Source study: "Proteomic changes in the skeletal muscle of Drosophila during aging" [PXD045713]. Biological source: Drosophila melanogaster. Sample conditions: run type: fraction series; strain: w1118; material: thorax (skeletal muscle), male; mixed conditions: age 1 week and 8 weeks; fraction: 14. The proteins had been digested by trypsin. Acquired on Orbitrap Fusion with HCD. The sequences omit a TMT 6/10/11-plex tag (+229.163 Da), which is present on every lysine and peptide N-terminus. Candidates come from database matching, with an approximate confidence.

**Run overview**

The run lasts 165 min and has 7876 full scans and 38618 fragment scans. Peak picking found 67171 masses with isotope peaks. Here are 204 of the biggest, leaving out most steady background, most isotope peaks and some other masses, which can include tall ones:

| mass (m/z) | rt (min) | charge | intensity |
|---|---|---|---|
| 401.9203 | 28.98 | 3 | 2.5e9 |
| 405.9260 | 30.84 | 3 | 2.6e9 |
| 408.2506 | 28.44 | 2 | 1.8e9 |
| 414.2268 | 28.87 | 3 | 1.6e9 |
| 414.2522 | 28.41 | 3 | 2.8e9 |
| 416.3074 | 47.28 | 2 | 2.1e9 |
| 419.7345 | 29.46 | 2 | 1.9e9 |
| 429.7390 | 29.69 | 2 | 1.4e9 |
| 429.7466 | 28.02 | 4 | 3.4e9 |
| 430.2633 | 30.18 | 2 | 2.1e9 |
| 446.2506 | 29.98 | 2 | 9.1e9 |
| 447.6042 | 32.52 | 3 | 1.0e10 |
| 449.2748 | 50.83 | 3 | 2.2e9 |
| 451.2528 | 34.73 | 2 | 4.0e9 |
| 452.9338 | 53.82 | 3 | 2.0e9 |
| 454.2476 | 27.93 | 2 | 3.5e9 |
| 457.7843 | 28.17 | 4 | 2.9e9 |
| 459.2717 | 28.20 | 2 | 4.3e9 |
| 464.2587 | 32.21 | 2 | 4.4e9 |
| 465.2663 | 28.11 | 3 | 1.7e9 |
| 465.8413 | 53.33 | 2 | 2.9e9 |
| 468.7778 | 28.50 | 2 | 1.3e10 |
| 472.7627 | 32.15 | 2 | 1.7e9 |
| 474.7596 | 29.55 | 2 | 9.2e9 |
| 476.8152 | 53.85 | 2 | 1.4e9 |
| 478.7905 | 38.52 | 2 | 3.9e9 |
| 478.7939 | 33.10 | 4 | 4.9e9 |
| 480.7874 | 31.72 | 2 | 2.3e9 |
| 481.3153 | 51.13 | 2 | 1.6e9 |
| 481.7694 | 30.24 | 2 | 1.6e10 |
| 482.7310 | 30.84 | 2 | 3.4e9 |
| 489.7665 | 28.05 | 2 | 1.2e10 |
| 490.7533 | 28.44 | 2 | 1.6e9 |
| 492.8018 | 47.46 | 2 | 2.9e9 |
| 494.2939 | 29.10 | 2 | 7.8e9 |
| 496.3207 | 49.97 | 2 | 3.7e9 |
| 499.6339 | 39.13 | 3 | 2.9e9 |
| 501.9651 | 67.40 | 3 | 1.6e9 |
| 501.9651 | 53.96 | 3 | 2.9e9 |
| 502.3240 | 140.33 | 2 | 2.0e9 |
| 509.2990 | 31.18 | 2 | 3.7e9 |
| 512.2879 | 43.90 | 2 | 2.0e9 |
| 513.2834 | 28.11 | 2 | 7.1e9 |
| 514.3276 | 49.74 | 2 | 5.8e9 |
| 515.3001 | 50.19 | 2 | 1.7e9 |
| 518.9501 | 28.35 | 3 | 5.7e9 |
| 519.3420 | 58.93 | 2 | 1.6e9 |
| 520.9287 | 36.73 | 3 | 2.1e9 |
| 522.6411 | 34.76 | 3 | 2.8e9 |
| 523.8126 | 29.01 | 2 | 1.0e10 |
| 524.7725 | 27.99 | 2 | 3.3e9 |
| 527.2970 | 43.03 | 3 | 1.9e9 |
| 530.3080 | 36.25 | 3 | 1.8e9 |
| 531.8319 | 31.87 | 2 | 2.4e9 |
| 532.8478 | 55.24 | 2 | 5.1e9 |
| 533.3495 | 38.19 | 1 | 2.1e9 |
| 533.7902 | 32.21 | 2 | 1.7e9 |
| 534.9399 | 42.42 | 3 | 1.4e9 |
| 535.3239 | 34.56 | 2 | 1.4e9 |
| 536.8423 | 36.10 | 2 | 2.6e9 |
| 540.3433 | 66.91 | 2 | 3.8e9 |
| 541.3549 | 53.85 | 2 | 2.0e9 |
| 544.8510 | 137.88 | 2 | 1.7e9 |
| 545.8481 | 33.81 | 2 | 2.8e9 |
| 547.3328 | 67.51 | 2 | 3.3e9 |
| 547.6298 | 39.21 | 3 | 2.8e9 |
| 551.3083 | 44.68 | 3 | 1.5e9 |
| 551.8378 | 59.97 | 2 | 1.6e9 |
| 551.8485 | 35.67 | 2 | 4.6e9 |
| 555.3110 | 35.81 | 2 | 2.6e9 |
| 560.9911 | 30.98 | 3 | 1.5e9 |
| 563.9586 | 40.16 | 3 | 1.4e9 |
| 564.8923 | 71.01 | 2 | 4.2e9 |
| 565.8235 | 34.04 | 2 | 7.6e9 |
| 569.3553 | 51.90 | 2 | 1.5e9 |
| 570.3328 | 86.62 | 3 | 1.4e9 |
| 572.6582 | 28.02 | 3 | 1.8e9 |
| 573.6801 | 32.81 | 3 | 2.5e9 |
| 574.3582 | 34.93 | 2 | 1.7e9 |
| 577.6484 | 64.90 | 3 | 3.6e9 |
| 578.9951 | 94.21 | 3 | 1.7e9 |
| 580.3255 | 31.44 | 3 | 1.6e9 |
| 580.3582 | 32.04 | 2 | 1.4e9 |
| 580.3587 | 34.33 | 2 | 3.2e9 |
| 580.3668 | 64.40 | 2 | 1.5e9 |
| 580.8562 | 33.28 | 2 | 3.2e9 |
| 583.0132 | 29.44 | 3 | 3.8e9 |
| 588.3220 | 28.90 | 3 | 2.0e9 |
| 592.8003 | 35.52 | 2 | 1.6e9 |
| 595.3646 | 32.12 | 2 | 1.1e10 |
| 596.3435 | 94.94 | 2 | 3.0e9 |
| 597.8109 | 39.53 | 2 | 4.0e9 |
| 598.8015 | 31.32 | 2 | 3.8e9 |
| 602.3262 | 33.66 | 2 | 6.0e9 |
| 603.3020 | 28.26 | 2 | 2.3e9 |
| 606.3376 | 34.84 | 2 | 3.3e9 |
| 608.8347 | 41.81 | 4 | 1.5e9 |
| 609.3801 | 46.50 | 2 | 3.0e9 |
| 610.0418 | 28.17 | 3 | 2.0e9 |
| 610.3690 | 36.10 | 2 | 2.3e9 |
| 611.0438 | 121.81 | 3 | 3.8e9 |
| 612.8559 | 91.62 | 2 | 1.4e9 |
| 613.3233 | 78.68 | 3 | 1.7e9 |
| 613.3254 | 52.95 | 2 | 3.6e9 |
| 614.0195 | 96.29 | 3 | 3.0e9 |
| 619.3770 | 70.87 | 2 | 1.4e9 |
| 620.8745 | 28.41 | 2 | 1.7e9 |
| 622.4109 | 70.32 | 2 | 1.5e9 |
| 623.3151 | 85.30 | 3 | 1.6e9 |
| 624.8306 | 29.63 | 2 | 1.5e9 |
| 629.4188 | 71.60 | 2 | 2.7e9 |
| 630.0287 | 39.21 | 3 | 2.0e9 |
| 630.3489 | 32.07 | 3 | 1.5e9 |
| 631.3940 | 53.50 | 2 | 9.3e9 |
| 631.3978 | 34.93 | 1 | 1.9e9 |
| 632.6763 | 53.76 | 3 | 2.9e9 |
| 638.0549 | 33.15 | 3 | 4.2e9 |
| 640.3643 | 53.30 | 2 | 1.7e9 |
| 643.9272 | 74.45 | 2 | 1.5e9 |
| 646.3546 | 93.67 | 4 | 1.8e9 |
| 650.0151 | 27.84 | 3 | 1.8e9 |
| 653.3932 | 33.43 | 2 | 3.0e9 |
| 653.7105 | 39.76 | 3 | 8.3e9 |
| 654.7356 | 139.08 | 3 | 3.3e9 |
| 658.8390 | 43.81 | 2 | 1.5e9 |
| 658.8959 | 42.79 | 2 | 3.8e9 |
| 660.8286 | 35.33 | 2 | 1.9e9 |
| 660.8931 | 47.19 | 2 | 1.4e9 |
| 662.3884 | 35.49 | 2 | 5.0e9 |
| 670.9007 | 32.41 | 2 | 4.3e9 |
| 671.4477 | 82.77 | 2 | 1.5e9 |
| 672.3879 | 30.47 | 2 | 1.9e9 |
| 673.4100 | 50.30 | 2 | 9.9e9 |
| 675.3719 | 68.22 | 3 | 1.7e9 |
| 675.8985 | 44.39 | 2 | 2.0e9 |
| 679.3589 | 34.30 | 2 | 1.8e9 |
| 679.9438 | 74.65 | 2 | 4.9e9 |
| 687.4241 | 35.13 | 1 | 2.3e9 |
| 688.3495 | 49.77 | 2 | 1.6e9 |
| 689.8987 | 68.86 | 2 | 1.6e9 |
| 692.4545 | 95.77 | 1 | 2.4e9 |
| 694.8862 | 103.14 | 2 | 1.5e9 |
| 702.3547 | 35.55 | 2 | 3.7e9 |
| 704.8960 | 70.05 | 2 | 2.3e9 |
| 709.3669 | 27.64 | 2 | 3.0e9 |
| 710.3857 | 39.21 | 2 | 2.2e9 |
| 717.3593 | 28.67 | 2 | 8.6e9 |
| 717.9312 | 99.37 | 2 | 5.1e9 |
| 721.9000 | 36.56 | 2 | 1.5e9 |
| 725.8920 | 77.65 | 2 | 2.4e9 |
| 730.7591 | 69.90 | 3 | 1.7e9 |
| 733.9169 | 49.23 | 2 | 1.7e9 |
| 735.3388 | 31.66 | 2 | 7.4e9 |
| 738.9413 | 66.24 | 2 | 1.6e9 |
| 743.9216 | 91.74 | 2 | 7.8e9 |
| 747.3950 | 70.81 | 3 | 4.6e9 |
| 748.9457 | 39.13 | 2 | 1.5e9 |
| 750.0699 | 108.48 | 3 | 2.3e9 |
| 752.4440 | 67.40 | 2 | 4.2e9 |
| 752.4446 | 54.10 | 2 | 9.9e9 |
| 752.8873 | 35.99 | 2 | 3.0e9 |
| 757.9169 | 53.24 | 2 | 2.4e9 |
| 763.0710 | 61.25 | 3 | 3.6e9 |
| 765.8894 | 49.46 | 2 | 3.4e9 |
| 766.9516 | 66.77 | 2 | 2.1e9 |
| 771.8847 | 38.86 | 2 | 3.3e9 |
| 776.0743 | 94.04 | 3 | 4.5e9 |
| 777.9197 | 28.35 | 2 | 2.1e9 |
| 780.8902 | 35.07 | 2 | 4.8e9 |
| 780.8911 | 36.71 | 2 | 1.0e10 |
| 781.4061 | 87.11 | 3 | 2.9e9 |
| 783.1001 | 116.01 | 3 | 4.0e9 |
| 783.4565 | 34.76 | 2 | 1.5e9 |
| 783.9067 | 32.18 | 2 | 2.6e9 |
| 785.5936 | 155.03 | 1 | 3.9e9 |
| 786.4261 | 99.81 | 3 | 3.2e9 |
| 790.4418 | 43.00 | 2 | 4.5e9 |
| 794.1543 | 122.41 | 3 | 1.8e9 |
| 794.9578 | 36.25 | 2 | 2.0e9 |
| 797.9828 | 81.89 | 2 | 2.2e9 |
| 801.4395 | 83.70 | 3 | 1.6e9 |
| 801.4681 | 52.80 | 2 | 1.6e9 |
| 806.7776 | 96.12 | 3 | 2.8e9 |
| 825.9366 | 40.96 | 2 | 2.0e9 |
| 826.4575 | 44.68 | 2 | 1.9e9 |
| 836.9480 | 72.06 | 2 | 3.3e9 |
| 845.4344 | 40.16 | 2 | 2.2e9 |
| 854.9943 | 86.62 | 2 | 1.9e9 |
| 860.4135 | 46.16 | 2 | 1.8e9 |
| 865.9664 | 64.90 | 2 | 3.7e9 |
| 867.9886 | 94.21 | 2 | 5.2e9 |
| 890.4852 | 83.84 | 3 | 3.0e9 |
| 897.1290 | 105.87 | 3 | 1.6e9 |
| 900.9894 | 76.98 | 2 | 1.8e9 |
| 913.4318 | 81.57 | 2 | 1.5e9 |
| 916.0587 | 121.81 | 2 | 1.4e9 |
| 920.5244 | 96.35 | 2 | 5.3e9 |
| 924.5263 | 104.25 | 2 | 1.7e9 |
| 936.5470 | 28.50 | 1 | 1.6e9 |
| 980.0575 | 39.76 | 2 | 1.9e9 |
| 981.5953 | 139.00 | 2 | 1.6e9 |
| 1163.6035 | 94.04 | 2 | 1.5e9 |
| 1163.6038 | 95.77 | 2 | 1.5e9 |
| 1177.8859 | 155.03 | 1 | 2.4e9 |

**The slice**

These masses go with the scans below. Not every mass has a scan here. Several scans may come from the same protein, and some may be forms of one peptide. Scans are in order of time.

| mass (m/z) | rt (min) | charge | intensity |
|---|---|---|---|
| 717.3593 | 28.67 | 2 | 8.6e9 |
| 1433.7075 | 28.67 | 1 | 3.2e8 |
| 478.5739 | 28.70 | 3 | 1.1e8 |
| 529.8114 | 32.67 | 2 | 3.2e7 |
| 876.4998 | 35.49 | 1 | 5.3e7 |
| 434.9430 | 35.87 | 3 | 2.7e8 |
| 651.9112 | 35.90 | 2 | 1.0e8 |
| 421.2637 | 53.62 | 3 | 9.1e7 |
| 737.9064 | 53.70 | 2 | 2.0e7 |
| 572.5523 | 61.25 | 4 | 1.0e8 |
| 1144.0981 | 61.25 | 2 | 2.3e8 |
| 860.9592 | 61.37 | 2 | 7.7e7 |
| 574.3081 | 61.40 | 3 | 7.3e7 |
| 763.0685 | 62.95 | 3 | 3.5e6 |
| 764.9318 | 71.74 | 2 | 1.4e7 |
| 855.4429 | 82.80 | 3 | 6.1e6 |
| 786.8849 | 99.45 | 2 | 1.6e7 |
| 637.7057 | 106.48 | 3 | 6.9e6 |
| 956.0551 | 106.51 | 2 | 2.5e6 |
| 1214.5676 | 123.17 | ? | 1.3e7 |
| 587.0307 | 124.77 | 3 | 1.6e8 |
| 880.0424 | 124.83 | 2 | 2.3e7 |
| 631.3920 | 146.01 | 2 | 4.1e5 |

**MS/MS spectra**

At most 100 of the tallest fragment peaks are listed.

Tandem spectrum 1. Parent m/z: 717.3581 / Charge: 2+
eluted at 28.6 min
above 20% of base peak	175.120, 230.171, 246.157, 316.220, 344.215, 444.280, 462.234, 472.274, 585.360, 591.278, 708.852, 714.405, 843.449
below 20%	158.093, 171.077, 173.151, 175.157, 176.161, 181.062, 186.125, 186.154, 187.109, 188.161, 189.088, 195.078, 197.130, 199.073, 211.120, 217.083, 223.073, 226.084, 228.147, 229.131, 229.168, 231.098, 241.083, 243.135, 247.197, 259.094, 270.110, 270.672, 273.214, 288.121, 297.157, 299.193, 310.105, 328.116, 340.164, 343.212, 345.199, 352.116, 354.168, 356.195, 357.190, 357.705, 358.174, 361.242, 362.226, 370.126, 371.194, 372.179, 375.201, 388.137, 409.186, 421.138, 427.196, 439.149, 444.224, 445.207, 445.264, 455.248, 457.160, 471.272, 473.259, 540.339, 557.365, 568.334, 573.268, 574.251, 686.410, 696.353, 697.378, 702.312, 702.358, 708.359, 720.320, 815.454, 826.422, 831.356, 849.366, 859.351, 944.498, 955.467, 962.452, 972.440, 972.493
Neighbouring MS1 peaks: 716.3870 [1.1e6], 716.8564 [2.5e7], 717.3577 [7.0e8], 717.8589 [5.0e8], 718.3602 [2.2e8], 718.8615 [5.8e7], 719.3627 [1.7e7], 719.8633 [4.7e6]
Assignments: 158.093 [y1-NH3]; 175.120 [y1]; 189.088 [internal-ES-CO]; 199.073 [internal-ES-H2O]; 217.083 [internal-ES]; 228.147 [y2-H2O]; 229.131 [y2-NH3]; 230.171 [cleaved tag]; 231.098 [internal-EE-CO]; 241.083 [internal-EE-H2O]; 243.135 [internal-LE]; 246.157 [y2]; 259.094 [internal-EE]; 270.110 [internal-SEA-H2O]; 288.121 [internal-SEA]; 316.220 [a1]; 344.215 [b1]; 354.168 [internal-LEE-H2O]; 357.190 [y3-H2O]; 358.174 [y3-NH3]; 370.126 [internal-EEE-H2O]; 371.194 [internal-QLE]; 372.179 [internal-LEE]; 375.201 [y3]; 388.137 [internal-EEE]; 444.224 [y4-H2O]; 444.280 [a2]; 445.207 [y4-NH3]; 455.248 [b2-NH3]; 462.234 [y4]; 472.274 [b2]; 557.365 [a3]; 568.334 [b3-NH3]; 573.268 [y5-H2O]; 574.251 [y5-NH3]; 585.360 [b3]; 591.278 [y5]; 686.410 [a4]; 697.378 [b4-NH3]; 702.312 [y6-H2O]; 708.359 [precursor-H2O++]; 708.852 [precursor-NH3++]; 714.405 [b4]; 720.320 [y6]; 815.454 [a5]; 826.422 [b5-NH3]; 831.356 [y7-H2O]; 843.449 [b5]; 849.366 [y7]; 944.498 [a6]; 955.467 [b6-NH3]; 962.452 [y8]; 972.493 [b6]
Candidates:
#1 NQLEEESEAR (99%)
From: Paramyosin, long form (Prm, P35415)

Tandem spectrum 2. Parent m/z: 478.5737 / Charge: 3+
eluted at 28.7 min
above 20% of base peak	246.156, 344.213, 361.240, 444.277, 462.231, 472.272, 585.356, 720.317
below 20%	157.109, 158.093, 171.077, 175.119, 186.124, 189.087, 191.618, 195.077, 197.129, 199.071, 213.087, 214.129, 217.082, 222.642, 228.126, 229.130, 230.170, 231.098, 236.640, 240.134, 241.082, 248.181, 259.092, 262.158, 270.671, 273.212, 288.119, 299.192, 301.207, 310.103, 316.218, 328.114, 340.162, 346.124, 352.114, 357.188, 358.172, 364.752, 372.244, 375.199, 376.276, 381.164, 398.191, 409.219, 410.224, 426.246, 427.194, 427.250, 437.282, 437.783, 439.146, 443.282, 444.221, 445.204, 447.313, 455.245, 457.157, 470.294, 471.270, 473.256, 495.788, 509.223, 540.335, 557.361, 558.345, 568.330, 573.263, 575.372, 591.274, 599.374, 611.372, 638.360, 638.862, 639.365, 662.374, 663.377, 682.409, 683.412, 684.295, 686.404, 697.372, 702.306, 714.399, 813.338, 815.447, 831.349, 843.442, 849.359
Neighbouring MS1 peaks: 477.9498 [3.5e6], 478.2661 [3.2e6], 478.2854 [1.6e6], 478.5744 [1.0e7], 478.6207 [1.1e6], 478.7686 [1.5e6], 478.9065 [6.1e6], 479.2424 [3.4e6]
The same neutral mass as scan 1, in a different charge state and at about the same time. Recurring here: that scan's b5, y1, y2, y3, y4, y5, y6 and y7.
Assignments: 157.109 [y1-H2O]; 158.093 [y1-NH3]; 175.119 [y1]; 189.087 [internal-ES-CO]; 199.071 [internal-ES-H2O]; 217.082 [internal-ES]; 229.130 [y2-NH3]; 230.170 [cleaved tag]; 231.098 [internal-EE-CO]; 241.082 [internal-EE-H2O]; 246.156 [y2]; 259.092 [internal-EE]; 288.119 [internal-SEA]; 316.218 [a1]; 328.114 [internal-EES-H2O]; 344.213 [b1]; 346.124 [internal-EES]; 357.188 [y3-H2O]; 358.172 [y3-NH3]; 375.199 [y3]; 444.221 [y4-H2O]; 444.277 [a2]; 445.204 [y4-NH3]; 455.245 [b2-NH3]; 462.231 [y4]; 472.272 [b2]; 557.361 [a3]; 568.330 [b3-NH3]; 573.263 [y5-H2O]; 585.356 [b3]; 591.274 [y5]; 686.404 [a4]; 697.372 [b4-NH3]; 702.306 [y6-H2O]; 714.399 [b4]; 720.317 [y6]; 815.447 [a5]; 831.349 [y7-H2O]; 843.442 [b5]; 849.359 [y7]
Candidates:
#1 NQLEEESEAR (99%)
From: Paramyosin, long form (Prm, P35415)

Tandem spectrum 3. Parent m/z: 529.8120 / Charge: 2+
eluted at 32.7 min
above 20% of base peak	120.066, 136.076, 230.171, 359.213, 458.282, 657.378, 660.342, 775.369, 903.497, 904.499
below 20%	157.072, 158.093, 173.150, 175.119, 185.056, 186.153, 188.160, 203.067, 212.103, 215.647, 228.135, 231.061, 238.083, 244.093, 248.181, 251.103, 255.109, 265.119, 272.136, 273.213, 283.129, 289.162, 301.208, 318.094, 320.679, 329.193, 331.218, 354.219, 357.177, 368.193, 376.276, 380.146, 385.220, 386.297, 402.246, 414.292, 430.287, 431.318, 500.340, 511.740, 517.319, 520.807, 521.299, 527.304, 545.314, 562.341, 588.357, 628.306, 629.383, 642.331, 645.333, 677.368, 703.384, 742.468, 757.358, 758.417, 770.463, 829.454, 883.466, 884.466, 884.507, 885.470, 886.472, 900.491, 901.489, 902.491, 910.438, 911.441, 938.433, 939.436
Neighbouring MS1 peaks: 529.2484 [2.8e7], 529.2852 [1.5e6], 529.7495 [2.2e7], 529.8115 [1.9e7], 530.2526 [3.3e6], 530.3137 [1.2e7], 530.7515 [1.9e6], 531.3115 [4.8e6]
Assignments: 158.093 [y1-NH3]; 175.119 [y1]; 230.171 [cleaved tag]; 272.136 [y2-NH3]; 273.213 [a1]; 289.162 [y2]; 301.208 [b1]; 385.220 [y3-NH3]; 386.297 [a2]; 402.246 [y3]; 414.292 [b2]; 500.340 [a3]; 520.807 [precursor-H2O++]; 521.299 [precursor-NH3++]; 628.306 [y5-NH3]; 629.383 [a4]; 645.333 [y5]; 657.378 [b4]; 742.468 [a5]; 758.417 [y6]; 770.463 [b5]; 884.507 [b6]
Candidates:
#1 AINELNR (55%)
From: Paramyosin, long form (Prm, P35415) (or a close relative), if the peptide is right

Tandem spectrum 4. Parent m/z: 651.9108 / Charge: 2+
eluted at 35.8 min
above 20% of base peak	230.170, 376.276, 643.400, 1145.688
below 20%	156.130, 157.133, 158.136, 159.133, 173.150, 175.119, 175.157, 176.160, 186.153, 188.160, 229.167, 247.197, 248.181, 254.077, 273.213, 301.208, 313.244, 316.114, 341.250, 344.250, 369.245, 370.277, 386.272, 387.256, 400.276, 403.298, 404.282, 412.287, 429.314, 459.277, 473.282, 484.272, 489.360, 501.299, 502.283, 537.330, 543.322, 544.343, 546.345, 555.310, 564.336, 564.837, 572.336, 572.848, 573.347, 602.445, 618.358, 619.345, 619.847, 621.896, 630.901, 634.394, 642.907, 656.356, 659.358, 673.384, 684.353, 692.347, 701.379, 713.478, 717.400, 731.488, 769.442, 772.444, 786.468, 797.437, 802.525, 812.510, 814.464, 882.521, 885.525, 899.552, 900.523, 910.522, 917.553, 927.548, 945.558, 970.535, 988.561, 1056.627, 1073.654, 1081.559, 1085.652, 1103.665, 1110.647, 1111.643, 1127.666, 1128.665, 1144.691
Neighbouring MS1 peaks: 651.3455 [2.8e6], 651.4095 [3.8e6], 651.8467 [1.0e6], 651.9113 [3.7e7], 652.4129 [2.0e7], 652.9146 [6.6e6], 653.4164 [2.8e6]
Assignments: 230.170 [cleaved tag]; 316.114 [internal-DAE]; 376.276 [y1]; 386.272 [b1]; 459.277 [y6++]; 484.272 [b2-NH3]; 489.360 [y2]; 501.299 [b2]; 544.343 [a3]; 555.310 [b3-NH3]; 572.336 [b3]; 602.445 [y3]; 642.907 [precursor-H2O++]; 643.400 [precursor-NH3++]; 673.384 [a4]; 684.353 [b4-NH3]; 701.379 [b4]; 713.478 [y4-H2O]; 731.488 [y4]; 786.468 [a5]; 797.437 [b5-NH3]; 802.525 [y5]; 814.464 [b5]; 899.552 [a6]; 900.523 [y6-NH3]; 910.522 [b6-NH3]; 917.553 [y6]; 927.548 [b6]
Candidates:
#1 RDAELLK (99%)
From: Paramyosin, long form (Prm, P35415)

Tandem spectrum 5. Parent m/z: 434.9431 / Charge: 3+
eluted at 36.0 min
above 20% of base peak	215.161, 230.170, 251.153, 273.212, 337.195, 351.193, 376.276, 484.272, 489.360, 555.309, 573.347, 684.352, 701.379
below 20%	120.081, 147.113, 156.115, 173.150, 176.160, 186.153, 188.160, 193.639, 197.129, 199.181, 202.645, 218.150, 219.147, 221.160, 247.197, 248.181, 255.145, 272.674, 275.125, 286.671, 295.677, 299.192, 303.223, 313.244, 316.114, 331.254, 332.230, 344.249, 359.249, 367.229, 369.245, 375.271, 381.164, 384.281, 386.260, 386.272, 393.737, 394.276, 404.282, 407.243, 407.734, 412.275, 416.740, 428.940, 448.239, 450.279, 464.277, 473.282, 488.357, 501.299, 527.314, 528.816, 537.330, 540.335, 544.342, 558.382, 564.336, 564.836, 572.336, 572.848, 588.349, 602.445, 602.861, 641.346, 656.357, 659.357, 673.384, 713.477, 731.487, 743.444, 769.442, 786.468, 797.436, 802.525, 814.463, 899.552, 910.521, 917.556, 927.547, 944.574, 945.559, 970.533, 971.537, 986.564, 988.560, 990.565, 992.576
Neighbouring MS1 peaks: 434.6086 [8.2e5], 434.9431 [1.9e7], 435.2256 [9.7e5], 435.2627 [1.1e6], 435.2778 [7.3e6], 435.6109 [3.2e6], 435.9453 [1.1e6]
The same neutral mass as scan 4, in a different charge state and at about the same time. Recurring here: scan 4's b5, b6, y1, y2, y3, y4, y5 and y6.
Assignments: 193.639 [b1++]; 230.170 [cleaved tag]; 251.153 [b2++]; 286.671 [b3++]; 316.114 [internal-DAE]; 351.193 [b4++]; 359.249 [y1-NH3]; 376.276 [y1]; 386.272 [b1]; 407.734 [b5++]; 428.940 [precursor-H2O+++]; 450.279 [y6-H2O++]; 464.277 [b6++]; 484.272 [b2-NH3]; 489.360 [y2]; 501.299 [b2]; 544.342 [a3]; 555.309 [b3-NH3]; 572.336 [b3]; 602.445 [y3]; 673.384 [a4]; 684.352 [b4-NH3]; 701.379 [b4]; 713.477 [y4-H2O]; 731.487 [y4]; 786.468 [a5]; 797.436 [b5-NH3]; 802.525 [y5]; 814.463 [b5]; 899.552 [a6]; 910.521 [b6-NH3]; 917.556 [y6]; 927.547 [b6]
Candidates:
#1 RDAELLK (99%)
From: Paramyosin, long form (Prm, P35415)

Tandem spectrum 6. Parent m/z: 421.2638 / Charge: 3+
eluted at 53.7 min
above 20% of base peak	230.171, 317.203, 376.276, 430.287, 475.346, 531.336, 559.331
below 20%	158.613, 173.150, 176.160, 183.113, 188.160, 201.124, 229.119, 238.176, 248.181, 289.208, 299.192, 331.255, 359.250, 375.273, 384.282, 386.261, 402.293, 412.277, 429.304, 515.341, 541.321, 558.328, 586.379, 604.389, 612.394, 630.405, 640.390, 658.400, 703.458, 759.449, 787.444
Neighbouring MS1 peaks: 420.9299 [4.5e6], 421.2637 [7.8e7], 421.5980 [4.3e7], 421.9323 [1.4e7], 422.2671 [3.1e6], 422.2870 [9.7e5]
Assignments: 201.124 [internal-EV-CO]; 229.119 [internal-EV]; 230.171 [cleaved tag]; 238.176 [y2++]; 289.208 [a1]; 317.203 [b1]; 359.250 [y1-NH3]; 376.276 [y1]; 402.293 [a2]; 412.277 [b2-H2O]; 430.287 [b2]; 475.346 [y2]; 531.336 [a3]; 541.321 [b3-H2O]; 559.331 [b3]; 586.379 [y3-H2O]; 604.389 [y3]; 630.405 [a4]; 640.390 [b4-H2O]; 658.400 [b4]; 703.458 [y4]; 759.449 [a5]; 787.444 [b5]
Candidates:
#1 SLEVEVK (99%)
From: Paramyosin, long form (Prm, P35415)

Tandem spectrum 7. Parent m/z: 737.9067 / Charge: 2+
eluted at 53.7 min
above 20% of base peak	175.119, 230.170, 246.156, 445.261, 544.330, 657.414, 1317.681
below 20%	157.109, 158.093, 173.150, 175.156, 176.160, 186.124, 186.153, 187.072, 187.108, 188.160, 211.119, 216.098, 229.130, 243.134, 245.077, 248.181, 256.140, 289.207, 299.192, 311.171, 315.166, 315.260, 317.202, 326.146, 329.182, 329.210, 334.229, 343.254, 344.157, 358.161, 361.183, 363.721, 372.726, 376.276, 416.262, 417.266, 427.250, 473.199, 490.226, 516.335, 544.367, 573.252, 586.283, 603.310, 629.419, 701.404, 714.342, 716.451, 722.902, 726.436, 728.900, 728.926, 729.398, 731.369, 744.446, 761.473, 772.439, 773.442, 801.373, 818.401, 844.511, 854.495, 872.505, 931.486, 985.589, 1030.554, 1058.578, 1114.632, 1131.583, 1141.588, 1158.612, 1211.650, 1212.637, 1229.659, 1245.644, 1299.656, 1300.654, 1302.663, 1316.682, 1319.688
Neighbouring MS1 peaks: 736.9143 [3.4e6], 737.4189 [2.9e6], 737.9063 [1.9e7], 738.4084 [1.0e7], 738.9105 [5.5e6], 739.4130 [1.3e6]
Assignments: 157.109 [y1-H2O]; 158.093 [y1-NH3]; 175.119 [y1]; 187.072 [internal-DA]; 216.098 [internal-SQ]; 229.130 [y2-NH3]; 230.170 [cleaved tag]; 243.134 [internal-LE]; 245.077 [internal-ED]; 246.156 [y2]; 289.207 [a1]; 311.171 [internal-ISQ-H2O]; 317.202 [b1]; 329.182 [internal-ISQ]; 344.157 [y3-NH3]; 358.161 [internal-LED]; 361.183 [y3]; 417.266 [a2]; 427.250 [b2-H2O]; 445.261 [b2]; 473.199 [y4-NH3]; 490.226 [y4]; 516.335 [a3]; 544.330 [b3]; 586.283 [y5-NH3]; 603.310 [y5]; 629.419 [a4]; 657.414 [b4]; 714.342 [y6-NH3]; 716.451 [a5]; 726.436 [b5-H2O]; 728.900 [precursor-H2O++]; 729.398 [precursor-NH3++]; 731.369 [y6]; 744.446 [b5]; 801.373 [y7-NH3]; 818.401 [y7]; 844.511 [a6]; 854.495 [b6-H2O]; 872.505 [b6]; 931.486 [y8]; 985.589 [b7]; 1030.554 [y9]; 1114.632 [b8]; 1141.588 [y10-NH3]; 1158.612 [y10]; 1211.650 [b9-H2O]; 1212.637 [b9-NH3]; 1229.659 [b9]
Candidates:
#1 SQVISQLEDAR (99%)
From: Paramyosin, long form (Prm, P35415)

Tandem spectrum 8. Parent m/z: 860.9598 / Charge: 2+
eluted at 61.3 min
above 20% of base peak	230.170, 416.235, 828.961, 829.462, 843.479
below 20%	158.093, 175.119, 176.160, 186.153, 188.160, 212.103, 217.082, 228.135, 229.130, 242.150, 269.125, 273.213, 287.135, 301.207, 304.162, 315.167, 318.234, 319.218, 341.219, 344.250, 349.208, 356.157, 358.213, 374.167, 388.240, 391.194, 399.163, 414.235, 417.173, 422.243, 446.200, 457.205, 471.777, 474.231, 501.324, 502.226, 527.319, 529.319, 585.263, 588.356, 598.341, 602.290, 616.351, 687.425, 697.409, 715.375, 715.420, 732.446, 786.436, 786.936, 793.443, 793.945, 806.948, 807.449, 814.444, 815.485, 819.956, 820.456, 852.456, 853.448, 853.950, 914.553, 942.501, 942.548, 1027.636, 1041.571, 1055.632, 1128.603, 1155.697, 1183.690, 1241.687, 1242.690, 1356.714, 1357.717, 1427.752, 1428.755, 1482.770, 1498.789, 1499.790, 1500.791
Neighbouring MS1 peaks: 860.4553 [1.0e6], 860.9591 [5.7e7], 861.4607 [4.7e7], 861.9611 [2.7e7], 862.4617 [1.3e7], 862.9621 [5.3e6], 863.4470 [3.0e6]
Assignments: 158.093 [y1-NH3]; 175.119 [y1]; 230.170 [cleaved tag]; 273.213 [a1]; 287.135 [y2-NH3]; 301.207 [b1]; 304.162 [y2]; 315.167 [internal-SVQ]; 341.219 [internal-QVI]; 374.167 [y3-NH3]; 388.240 [a2]; 391.194 [y3]; 414.235 [internal-SVQV]; 416.235 [b2]; 474.231 [y4-CH4SO]; 501.324 [a3]; 529.319 [b3]; 588.356 [a4]; 598.341 [b4-H2O]; 602.290 [y5-CH4SO]; 616.351 [b4]; 687.425 [a5]; 697.409 [b5-H2O]; 715.375 [y6-CH4SO]; 715.420 [b5]; 814.444 [y7-CH4SO]; 815.485 [a6]; 828.961 [precursor-CH4SO++]; 829.462 [precursor-CH4SO++ 13C]; 843.479 [b6]; 914.553 [a7]; 942.501 [y8-CH4SO]; 942.548 [b7]; 1027.636 [a8]; 1041.571 [y9-CH4SO]; 1055.632 [b8]; 1128.603 [y10-CH4SO]; 1155.697 [a9]; 1183.690 [b9]; 1241.687 [y11-CH4SO]; 1242.690 [y11-CH4SO 13C]; 1356.714 [y12-CH4SO]; 1357.717 [y12-CH4SO 13C]
Candidates:
#1 ADLSVQVIQM[+15.9949]SER (99%)
From: Paramyosin, long form (Prm, P35415)

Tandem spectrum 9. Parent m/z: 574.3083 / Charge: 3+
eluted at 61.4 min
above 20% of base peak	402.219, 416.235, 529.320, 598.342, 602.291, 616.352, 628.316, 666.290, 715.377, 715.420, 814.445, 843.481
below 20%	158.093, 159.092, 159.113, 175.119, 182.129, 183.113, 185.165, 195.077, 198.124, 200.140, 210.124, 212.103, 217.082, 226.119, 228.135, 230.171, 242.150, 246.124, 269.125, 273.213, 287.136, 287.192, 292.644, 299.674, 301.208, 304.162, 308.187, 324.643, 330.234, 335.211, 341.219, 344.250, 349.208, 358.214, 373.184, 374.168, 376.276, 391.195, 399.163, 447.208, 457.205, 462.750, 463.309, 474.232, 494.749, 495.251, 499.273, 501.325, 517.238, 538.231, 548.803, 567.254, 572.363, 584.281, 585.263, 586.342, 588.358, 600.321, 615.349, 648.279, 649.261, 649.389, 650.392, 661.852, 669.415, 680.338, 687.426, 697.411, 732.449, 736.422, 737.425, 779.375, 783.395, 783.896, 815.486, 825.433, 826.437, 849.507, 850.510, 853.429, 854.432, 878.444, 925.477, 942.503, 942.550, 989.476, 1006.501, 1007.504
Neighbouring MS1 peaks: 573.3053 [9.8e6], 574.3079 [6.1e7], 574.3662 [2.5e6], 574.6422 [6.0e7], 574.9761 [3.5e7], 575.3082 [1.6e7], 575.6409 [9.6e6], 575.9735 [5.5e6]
The same neutral mass as scan 8, in a different charge state and at about the same time. Recurring here: scan 8's b3, b4, b5, b6, b7, y1, y2 and y3.
Assignments: 158.093 [y1-NH3]; 175.119 [y1]; 200.140 [internal-VQ-CO]; 217.082 [internal-SE]; 228.135 [internal-VQ]; 230.171 [cleaved tag]; 242.150 [internal-IQ]; 273.213 [a1]; 287.136 [y2-NH3]; 301.208 [b1]; 304.162 [y2]; 324.643 [y5-H2O++]; 341.219 [internal-QVI]; 373.184 [y3-H2O]; 374.168 [y3-NH3]; 391.195 [y3]; 416.235 [b2]; 474.232 [y4-CH4SO]; 494.749 [y8-H2O++]; 495.251 [y8-H2O++ 13C]; 501.325 [a3]; 529.320 [b3]; 538.231 [y4]; 588.358 [a4]; 598.342 [b4-H2O]; 602.291 [y5-CH4SO]; 616.352 [b4]; 648.279 [y5-H2O]; 649.261 [y5-NH3]; 666.290 [y5]; 687.426 [a5]; 697.411 [b5-H2O]; 715.377 [y6-CH4SO]; 715.420 [b5]; 779.375 [y6]; 814.445 [y7-CH4SO]; 815.486 [a6]; 843.481 [b6]; 878.444 [y7]; 942.503 [y8-CH4SO]; 942.550 [b7]; 989.476 [y8-NH3]; 1006.501 [y8]; 1007.504 [y8 13C]
Candidates:
#1 ADLSVQVIQM[+15.9949]SER (99%)
From: Paramyosin, long form (Prm, P35415)

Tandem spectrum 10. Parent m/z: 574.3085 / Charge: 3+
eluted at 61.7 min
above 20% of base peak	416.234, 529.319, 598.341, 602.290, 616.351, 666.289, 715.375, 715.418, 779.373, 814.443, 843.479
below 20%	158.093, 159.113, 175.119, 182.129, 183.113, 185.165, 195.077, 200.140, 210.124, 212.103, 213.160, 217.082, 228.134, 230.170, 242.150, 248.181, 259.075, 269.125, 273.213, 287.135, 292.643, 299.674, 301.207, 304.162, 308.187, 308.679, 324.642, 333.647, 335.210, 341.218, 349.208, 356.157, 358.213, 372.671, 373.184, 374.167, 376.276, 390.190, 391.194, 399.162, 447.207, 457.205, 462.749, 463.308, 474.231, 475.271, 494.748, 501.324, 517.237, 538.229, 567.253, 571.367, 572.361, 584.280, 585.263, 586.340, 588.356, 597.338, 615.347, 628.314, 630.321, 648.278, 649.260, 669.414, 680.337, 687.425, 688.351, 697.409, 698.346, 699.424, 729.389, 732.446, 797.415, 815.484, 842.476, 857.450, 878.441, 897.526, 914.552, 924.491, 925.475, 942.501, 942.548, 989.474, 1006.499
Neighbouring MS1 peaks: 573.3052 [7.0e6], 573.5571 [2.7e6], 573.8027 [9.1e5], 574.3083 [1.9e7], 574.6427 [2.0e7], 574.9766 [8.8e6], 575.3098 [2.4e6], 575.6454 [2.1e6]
The same precursor as scan 9 and at about the same time. Recurring here: that scan's y1, y2, y3, y4, y5, y6, y7 and y8.
Assignments: 158.093 [y1-NH3]; 175.119 [y1]; 185.165 [internal-VI-CO]; 200.140 [internal-VQ-CO]; 213.160 [internal-VI]; 217.082 [internal-SE]; 228.134 [internal-VQ]; 230.170 [cleaved tag]; 242.150 [internal-IQ]; 273.213 [a1]; 287.135 [y2-NH3]; 301.207 [b1]; 304.162 [y2]; 324.642 [y5-H2O++]; 333.647 [y5++]; 341.218 [internal-QVI]; 373.184 [y3-H2O]; 374.167 [y3-NH3]; 390.190 [y6++]; 391.194 [y3]; 416.234 [b2]; 474.231 [y4-CH4SO]; 494.748 [y8-H2O++]; 501.324 [a3]; 529.319 [b3]; 538.229 [y4]; 588.356 [a4]; 598.341 [b4-H2O]; 602.290 [y5-CH4SO]; 616.351 [b4]; 648.278 [y5-H2O]; 649.260 [y5-NH3]; 666.289 [y5]; 687.425 [a5]; 697.409 [b5-H2O]; 715.375 [y6-CH4SO]; 715.418 [b5]; 779.373 [y6]; 814.443 [y7-CH4SO]; 815.484 [a6]; 843.479 [b6]; 878.441 [y7]; 914.552 [a7]; 942.501 [y8-CH4SO]; 942.548 [b7]; 989.474 [y8-NH3]; 1006.499 [y8]
Candidates:
#1 ADLSVQVIQM[+15.9949]SER (99%)
From: Paramyosin, long form (Prm, P35415)

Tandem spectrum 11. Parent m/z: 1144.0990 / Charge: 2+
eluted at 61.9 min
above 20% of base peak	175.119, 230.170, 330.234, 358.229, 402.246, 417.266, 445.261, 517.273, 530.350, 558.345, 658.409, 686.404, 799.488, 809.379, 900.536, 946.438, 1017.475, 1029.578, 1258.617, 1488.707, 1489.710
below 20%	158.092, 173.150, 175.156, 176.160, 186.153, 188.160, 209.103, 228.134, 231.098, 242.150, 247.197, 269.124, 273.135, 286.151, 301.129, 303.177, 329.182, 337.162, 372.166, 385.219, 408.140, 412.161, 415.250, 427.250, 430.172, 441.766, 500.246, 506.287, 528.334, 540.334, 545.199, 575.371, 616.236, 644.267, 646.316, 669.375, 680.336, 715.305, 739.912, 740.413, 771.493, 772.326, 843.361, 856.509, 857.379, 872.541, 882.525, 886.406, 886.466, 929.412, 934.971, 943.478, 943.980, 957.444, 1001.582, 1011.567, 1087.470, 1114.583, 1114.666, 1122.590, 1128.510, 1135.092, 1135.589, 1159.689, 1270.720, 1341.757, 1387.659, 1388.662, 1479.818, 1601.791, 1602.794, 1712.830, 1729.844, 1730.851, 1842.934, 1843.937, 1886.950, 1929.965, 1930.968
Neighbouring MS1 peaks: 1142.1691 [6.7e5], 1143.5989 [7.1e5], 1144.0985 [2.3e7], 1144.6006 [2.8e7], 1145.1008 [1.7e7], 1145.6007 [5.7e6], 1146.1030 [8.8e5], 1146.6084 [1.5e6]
Assignments: 158.092 [y1-NH3]; 175.119 [y1]; 209.103 [internal-AH]; 228.134 [internal-VQ]; 230.170 [cleaved tag]; 231.098 [internal-TE]; 242.150 [internal-LQ]; 273.135 [internal-HY-CO]; 286.151 [y2-NH3]; 301.129 [internal-HY]; 303.177 [y2]; 329.182 [internal-SLQ]; 330.234 [a1]; 337.162 [internal-QAH]; 358.229 [b1]; 372.166 [internal-AHY]; 385.219 [y3-NH3]; 402.246 [y3]; 408.140 [internal-YED]; 412.161 [internal-HYE-H2O]; 417.266 [a2]; 427.250 [b2-H2O]; 430.172 [internal-HYE]; 445.261 [b2]; 500.246 [y4-NH3]; 517.273 [y4]; 530.350 [a3]; 540.334 [b3-H2O]; 545.199 [internal-HYED]; 558.345 [b3]; 646.316 [y5]; 658.409 [a4]; 669.375 [b4-NH3]; 686.404 [b4]; 739.912 [b11++]; 740.413 [b11++ 13C]; 771.493 [a5]; 799.488 [b5]; 809.379 [y6]; 872.541 [a6]; 882.525 [b6-H2O]; 900.536 [b6]; 929.412 [y7-NH3]; 934.971 [b14-NH3++]; 943.478 [b14++]; 943.980 [b14++ 13C]; 946.438 [y7]; 1001.582 [a7]; 1011.567 [b7-H2O]; 1017.475 [y8]; 1029.578 [b7]; 1128.510 [y9-NH3]; 1135.092 [precursor-H2O++]; 1135.589 [precursor-NH3++]; 1258.617 [y10]; 1270.720 [b9]; 1341.757 [b10]; 1387.659 [y11]; 1388.662 [y11 13C]; 1488.707 [y12]; 1489.710 [y12 13C]; 1601.791 [y13]; 1602.794 [y13 13C]; 1712.830 [y14-NH3]; 1729.844 [y14]; 1730.851 [y14 13C]; 1842.934 [y15]; 1843.937 [y15 13C]; 1929.965 [y16]; 1930.968 [y16 13C]
Candidates:
#1 QSLQLTELQAHYEDVQR (99%)
From: Paramyosin, long form (Prm, P35415)

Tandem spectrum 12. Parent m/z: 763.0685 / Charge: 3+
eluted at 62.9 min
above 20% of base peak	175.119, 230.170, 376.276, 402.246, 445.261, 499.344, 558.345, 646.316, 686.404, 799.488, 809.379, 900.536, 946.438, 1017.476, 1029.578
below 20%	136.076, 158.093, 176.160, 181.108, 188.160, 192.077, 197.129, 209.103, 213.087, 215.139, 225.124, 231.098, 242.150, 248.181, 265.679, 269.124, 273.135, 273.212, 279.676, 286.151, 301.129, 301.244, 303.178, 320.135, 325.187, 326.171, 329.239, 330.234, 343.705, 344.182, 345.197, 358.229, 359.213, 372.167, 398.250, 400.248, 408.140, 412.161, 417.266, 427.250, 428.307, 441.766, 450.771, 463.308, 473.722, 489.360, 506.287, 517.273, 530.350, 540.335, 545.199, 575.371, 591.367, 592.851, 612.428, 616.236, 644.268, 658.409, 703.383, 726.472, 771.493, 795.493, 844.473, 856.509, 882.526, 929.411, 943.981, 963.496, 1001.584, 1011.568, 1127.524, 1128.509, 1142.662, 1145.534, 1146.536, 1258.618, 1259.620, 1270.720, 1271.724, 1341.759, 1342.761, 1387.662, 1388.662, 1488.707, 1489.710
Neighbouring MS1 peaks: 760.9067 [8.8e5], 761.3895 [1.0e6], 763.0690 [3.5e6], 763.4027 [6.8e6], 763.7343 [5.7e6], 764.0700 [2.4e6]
The same neutral mass as scan 11, in a different charge state. Shared peaks include that scan's y4, y5, y6, y7, y8, y10, y11 and y12.
Assignments: 136.076 [immonium Y]; 158.093 [y1-NH3]; 175.119 [y1]; 181.108 [internal-AH-CO]; 197.129 [internal-LT-H2O]; 209.103 [internal-AH]; 213.087 [internal-TE-H2O]; 215.139 [internal-LT]; 230.170 [cleaved tag]; 231.098 [internal-TE]; 242.150 [internal-LQ]; 273.135 [internal-HY-CO]; 286.151 [y2-NH3]; 301.129 [internal-HY]; 303.178 [y2]; 326.171 [internal-LTE-H2O]; 330.234 [a1]; 344.182 [internal-LTE]; 358.229 [b1]; 372.167 [internal-AHY]; 402.246 [y3]; 408.140 [internal-YED]; 417.266 [a2]; 427.250 [b2-H2O]; 445.261 [b2]; 473.722 [y7++]; 517.273 [y4]; 530.350 [a3]; 540.335 [b3-H2O]; 545.199 [internal-HYED]; 558.345 [b3]; 646.316 [y5]; 658.409 [a4]; 686.404 [b4]; 771.493 [a5]; 799.488 [b5]; 809.379 [y6]; 882.526 [b6-H2O]; 900.536 [b6]; 929.411 [y7-NH3]; 946.438 [y7]; 1001.584 [a7]; 1011.568 [b7-H2O]; 1017.476 [y8]; 1029.578 [b7]; 1127.524 [y9-H2O]; 1128.509 [y9-NH3]; 1142.662 [b8]; 1145.534 [y9]; 1146.536 [y9 13C]; 1258.618 [y10]; 1259.620 [y10 13C]; 1270.720 [b9]; 1271.724 [b9 13C]; 1341.759 [b10]; 1342.761 [b10 13C]; 1387.662 [y11]; 1388.662 [y11 13C]; 1488.707 [y12]
Candidates:
#1 QSLQLTELQAHYEDVQR (99%)
From: Paramyosin, long form (Prm, P35415)

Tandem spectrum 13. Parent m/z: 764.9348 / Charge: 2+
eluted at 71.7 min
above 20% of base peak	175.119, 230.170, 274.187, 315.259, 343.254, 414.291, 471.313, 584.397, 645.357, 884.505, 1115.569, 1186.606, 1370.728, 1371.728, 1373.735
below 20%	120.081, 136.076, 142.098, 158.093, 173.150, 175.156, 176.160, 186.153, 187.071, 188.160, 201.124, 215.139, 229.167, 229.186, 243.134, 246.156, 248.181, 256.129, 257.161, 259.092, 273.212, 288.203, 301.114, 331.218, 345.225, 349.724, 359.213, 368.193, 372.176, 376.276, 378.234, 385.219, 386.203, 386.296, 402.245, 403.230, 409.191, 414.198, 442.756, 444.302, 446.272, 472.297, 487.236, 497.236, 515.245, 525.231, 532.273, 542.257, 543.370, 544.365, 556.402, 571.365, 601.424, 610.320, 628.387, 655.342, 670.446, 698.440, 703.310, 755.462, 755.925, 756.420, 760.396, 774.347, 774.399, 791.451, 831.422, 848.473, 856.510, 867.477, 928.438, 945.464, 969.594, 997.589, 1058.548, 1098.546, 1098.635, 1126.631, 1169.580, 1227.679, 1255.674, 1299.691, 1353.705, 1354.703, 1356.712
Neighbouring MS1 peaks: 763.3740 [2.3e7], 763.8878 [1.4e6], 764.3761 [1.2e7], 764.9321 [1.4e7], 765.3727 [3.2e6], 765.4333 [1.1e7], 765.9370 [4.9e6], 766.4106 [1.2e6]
Assignments: 158.093 [y1-NH3]; 175.119 [y1]; 187.071 [internal-GE]; 215.139 [internal-EL-CO]; 230.170 [cleaved tag]; 243.134 [internal-EL]; 257.161 [y2-NH3]; 259.092 [internal-EE]; 274.187 [y2]; 301.114 [internal-NGE]; 315.259 [a1]; 343.254 [b1]; 372.176 [internal-ELE]; 385.219 [y3-H2O]; 386.203 [y3-NH3]; 386.296 [a2]; 403.230 [y3]; 414.198 [internal-LNGE]; 414.291 [b2]; 471.313 [b3]; 515.245 [y4-NH3]; 532.273 [y4]; 556.402 [a4]; 584.397 [b4]; 645.357 [y5]; 670.446 [a5]; 698.440 [b5]; 755.462 [b6]; 755.925 [precursor-H2O++]; 756.420 [precursor-NH3++]; 774.399 [y6]; 831.422 [y7]; 856.510 [a7]; 867.477 [b7-NH3]; 884.505 [b7]; 928.438 [y8-NH3]; 945.464 [y8]; 969.594 [a8]; 997.589 [b8]; 1058.548 [y9]; 1098.546 [y10-NH3]; 1098.635 [a9]; 1115.569 [y10]; 1126.631 [b9]; 1169.580 [y11-NH3]; 1186.606 [y11]; 1227.679 [a10]; 1255.674 [b10]
Candidates:
#1 LAGLNGELEEVR (90%)
From: Paramyosin, long form (Prm, P35415)

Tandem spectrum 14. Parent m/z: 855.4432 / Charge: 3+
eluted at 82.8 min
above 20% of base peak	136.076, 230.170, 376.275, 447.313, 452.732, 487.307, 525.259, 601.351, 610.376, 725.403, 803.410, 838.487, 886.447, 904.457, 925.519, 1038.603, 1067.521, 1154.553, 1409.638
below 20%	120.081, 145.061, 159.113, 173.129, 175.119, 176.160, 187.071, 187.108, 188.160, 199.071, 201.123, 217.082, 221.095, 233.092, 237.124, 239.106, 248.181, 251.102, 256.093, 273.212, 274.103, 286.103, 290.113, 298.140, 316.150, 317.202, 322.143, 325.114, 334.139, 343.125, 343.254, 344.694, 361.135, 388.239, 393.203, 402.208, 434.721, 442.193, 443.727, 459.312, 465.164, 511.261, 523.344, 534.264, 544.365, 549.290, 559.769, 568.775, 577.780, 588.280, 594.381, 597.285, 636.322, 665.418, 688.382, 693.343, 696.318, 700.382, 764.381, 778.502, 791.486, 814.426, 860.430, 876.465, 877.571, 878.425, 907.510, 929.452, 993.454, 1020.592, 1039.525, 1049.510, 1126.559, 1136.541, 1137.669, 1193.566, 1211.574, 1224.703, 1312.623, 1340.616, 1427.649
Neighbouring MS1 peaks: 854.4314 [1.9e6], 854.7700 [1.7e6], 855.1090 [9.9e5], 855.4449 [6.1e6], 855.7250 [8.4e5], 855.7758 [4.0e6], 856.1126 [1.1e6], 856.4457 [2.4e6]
Assignments: 136.076 [immonium Y]; 145.061 [internal-SG]; 159.113 [internal-SV-CO]; 173.129 [internal-LS-CO]; 187.071 [internal-GE]; 187.108 [internal-SV]; 199.071 [internal-DT-H2O]; 201.123 [internal-LS]; 217.082 [internal-DT]; 230.170 [cleaved tag]; 233.092 [internal-YS-H2O]; 251.102 [internal-YS]; 256.093 [internal-SGE-H2O]; 274.103 [internal-SGE]; 298.140 [internal-ESV-H2O]; 316.150 [internal-ESV]; 317.202 [b1]; 361.135 [internal-SGES]; 376.275 [y1]; 388.239 [b2]; 447.313 [y2]; 459.312 [a3]; 487.307 [b3]; 601.351 [b4]; 610.376 [y3]; 688.382 [b5]; 693.343 [y17+++]; 725.403 [y4]; 803.410 [b6]; 838.487 [y5]; 876.465 [a7]; 886.447 [b7-H2O]; 904.457 [b7]; 907.510 [y6-H2O]; 925.519 [y6]; 1020.592 [y7-H2O]; 1038.603 [y7]; 1039.525 [a8]; 1049.510 [b8-H2O]; 1067.521 [b8]; 1126.559 [a9]; 1136.541 [b9-H2O]; 1137.669 [y8]; 1154.553 [b9]; 1193.566 [b10-H2O]; 1211.574 [b10]; 1224.703 [y9]; 1312.623 [a11]; 1340.616 [b11]; 1409.638 [b12-H2O]; 1427.649 [b12]
Candidates:
#1 SAVNSDTYSGESVLSLDYAK (99%)
From: SD12316p (Q6IDH3)

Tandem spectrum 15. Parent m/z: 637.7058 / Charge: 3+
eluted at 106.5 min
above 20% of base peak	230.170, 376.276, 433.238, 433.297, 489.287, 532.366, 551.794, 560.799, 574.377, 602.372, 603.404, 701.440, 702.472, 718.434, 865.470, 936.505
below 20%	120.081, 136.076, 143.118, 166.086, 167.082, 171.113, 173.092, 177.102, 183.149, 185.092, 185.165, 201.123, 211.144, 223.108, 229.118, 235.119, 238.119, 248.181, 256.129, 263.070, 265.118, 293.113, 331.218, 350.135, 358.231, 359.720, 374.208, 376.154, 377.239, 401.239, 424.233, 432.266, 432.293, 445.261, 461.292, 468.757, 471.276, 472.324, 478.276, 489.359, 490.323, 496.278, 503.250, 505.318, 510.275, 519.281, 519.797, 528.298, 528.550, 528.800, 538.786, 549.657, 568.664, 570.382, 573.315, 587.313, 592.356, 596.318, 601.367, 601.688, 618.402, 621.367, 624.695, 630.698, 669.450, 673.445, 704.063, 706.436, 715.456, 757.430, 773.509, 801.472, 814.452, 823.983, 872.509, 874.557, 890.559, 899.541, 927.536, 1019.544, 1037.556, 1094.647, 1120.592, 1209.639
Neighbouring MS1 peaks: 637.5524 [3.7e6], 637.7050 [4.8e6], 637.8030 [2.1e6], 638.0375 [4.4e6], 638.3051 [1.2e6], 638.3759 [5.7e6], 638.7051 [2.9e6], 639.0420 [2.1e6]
Assignments: 120.081 [immonium F]; 230.170 [cleaved tag]; 376.154 [internal-LDM[+15.9949]]; 376.276 [y1]; 377.239 [b1]; 433.297 [y2]; 490.323 [b2]; 532.366 [y3]; 603.404 [b3]; 702.472 [y5]; 718.434 [b4]; 773.509 [y6]; 801.472 [b5-CH4SO]; 865.470 [b5]; 872.509 [b6-CH4SO]; 874.557 [y7]; 936.505 [b6]; 1019.544 [b7-H2O]; 1037.556 [b7]; 1120.592 [b8-H2O]; 1209.639 [b9]
Candidates:
#1 FLLDM[+15.9949]ATTAVAVGK (99%)
From: FI03684p (CG10512-RA, B5RIN9)

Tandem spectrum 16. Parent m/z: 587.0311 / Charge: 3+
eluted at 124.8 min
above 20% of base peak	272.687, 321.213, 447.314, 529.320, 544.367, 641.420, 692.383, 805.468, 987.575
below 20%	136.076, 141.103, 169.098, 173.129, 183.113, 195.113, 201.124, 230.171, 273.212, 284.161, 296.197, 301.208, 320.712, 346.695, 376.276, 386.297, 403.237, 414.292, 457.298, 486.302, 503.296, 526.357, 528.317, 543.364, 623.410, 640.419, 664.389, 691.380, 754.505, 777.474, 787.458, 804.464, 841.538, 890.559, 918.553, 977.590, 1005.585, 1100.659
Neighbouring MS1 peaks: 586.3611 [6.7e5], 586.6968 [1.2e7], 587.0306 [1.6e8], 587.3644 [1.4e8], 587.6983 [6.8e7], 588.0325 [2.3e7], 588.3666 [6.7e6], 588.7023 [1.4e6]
Assignments: 136.076 [immonium Y]; 141.103 [internal-PA-CO]; 169.098 [internal-PA]; 173.129 [internal-LS-CO]; 183.113 [internal-LS-H2O]; 195.113 [internal-PP]; 201.124 [internal-LS]; 230.171 [cleaved tag]; 272.687 [y3++]; 273.212 [a1]; 301.208 [b1]; 321.213 [y4++]; 376.276 [y1]; 386.297 [a2]; 414.292 [b2]; 447.314 [y2]; 526.357 [y3-H2O]; 529.320 [b3]; 544.367 [y3]; 623.410 [y4-H2O]; 641.420 [y4]; 664.389 [a4]; 692.383 [b4]; 754.505 [y5]; 777.474 [a5]; 787.458 [b5-H2O]; 805.468 [b5]; 841.538 [y6]; 890.559 [a6]; 918.553 [b6]; 977.590 [a7]; 987.575 [b7-H2O]; 1005.585 [b7]; 1100.659 [b8-H2O]
Candidates:
#1 ALDYLLSLPPAK (99%)
From: Cuticular protein 49Ae (Cpr49Ae, Q95RB2)

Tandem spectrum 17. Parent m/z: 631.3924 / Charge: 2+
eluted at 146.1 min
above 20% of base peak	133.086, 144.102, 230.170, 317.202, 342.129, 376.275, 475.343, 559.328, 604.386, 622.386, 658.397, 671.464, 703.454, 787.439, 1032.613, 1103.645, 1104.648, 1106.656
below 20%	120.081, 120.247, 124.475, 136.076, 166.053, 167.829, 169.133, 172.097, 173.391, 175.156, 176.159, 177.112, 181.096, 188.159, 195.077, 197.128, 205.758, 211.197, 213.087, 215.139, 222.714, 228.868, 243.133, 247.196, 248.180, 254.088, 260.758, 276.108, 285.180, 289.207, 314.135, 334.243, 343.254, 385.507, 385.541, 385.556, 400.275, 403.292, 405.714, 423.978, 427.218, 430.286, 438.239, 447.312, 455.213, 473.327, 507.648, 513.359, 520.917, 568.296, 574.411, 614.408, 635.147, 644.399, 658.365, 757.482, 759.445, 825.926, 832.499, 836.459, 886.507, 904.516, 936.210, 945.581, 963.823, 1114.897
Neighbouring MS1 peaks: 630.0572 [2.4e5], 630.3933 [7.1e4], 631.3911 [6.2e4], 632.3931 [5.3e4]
Same neutral mass as scan 6, in a different charge state, but 92 min later. Recurring here: scan 6's b2, b3, b4, b5, y1, y2, y3 and y4.
Assignments: 230.170 [cleaved tag]; 289.207 [a1]; 317.202 [b1]; 376.275 [y1]; 430.286 [b2]; 475.343 [y2]; 559.328 [b3]; 604.386 [y3]; 622.386 [precursor-H2O++]; 658.397 [b4]; 703.454 [y4]; 759.445 [a5]; 787.439 [b5]; 832.499 [y5]; 886.507 [b6]; 945.581 [y6]
Candidates:
#1 SLEVEVK (99%)
From: Paramyosin, long form (Prm, P35415)

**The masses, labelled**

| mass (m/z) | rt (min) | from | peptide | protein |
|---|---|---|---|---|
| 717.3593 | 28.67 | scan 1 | NQLEEESEAR | Prm |
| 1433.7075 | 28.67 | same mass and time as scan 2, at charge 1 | NQLEEESEAR | Prm |
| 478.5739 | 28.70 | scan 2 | NQLEEESEAR | Prm |
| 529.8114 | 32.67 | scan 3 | AINELNR (uncertain) | Prm (or a close relative), if the peptide is right |
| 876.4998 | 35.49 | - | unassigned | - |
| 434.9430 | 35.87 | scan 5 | RDAELLK | Prm |
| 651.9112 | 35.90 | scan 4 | RDAELLK | Prm |
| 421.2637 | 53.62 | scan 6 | SLEVEVK | Prm |
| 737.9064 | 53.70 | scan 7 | SQVISQLEDAR | Prm |
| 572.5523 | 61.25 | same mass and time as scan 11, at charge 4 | QSLQLTELQAHYEDVQR | Prm |
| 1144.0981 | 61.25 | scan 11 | QSLQLTELQAHYEDVQR | Prm |
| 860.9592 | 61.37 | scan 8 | ADLSVQVIQM[+15.9949]SER | Prm |
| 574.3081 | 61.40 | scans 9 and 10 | ADLSVQVIQM[+15.9949]SER | Prm |
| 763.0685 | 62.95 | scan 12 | QSLQLTELQAHYEDVQR | Prm |
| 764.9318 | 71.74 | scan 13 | LAGLNGELEEVR | Prm |
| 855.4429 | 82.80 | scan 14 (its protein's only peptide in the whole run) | SAVNSDTYSGESVLSLDYAK | SD12316p (Q6IDH3) (rests on one peptide) |
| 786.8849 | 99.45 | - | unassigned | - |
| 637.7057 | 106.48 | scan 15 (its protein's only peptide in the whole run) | FLLDM[+15.9949]ATTAVAVGK | FI03684p (B5RIN9) (rests on one peptide) |
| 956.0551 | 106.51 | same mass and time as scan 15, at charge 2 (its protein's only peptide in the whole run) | FLLDM[+15.9949]ATTAVAVGK | FI03684p (B5RIN9) (rests on one peptide) |
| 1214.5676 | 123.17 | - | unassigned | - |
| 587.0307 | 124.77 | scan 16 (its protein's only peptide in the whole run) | ALDYLLSLPPAK | Cpr49Ae (rests on one peptide) |
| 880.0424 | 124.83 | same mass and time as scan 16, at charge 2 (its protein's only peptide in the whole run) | ALDYLLSLPPAK | Cpr49Ae (rests on one peptide) |
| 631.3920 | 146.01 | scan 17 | SLEVEVK | Prm |

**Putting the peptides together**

- Scans 1, 2, 4, 5, 6, 7, 8, 9, 10, 11, 12, 13 and 17: 7 peptides of Paramyosin, long form (Prm, P35415). These scans cover residues 66-78, 96-102, 235-245, 274-283, 576-592, 608-619 and 715-721 of its 879 residues. Scan 3 may belong here too.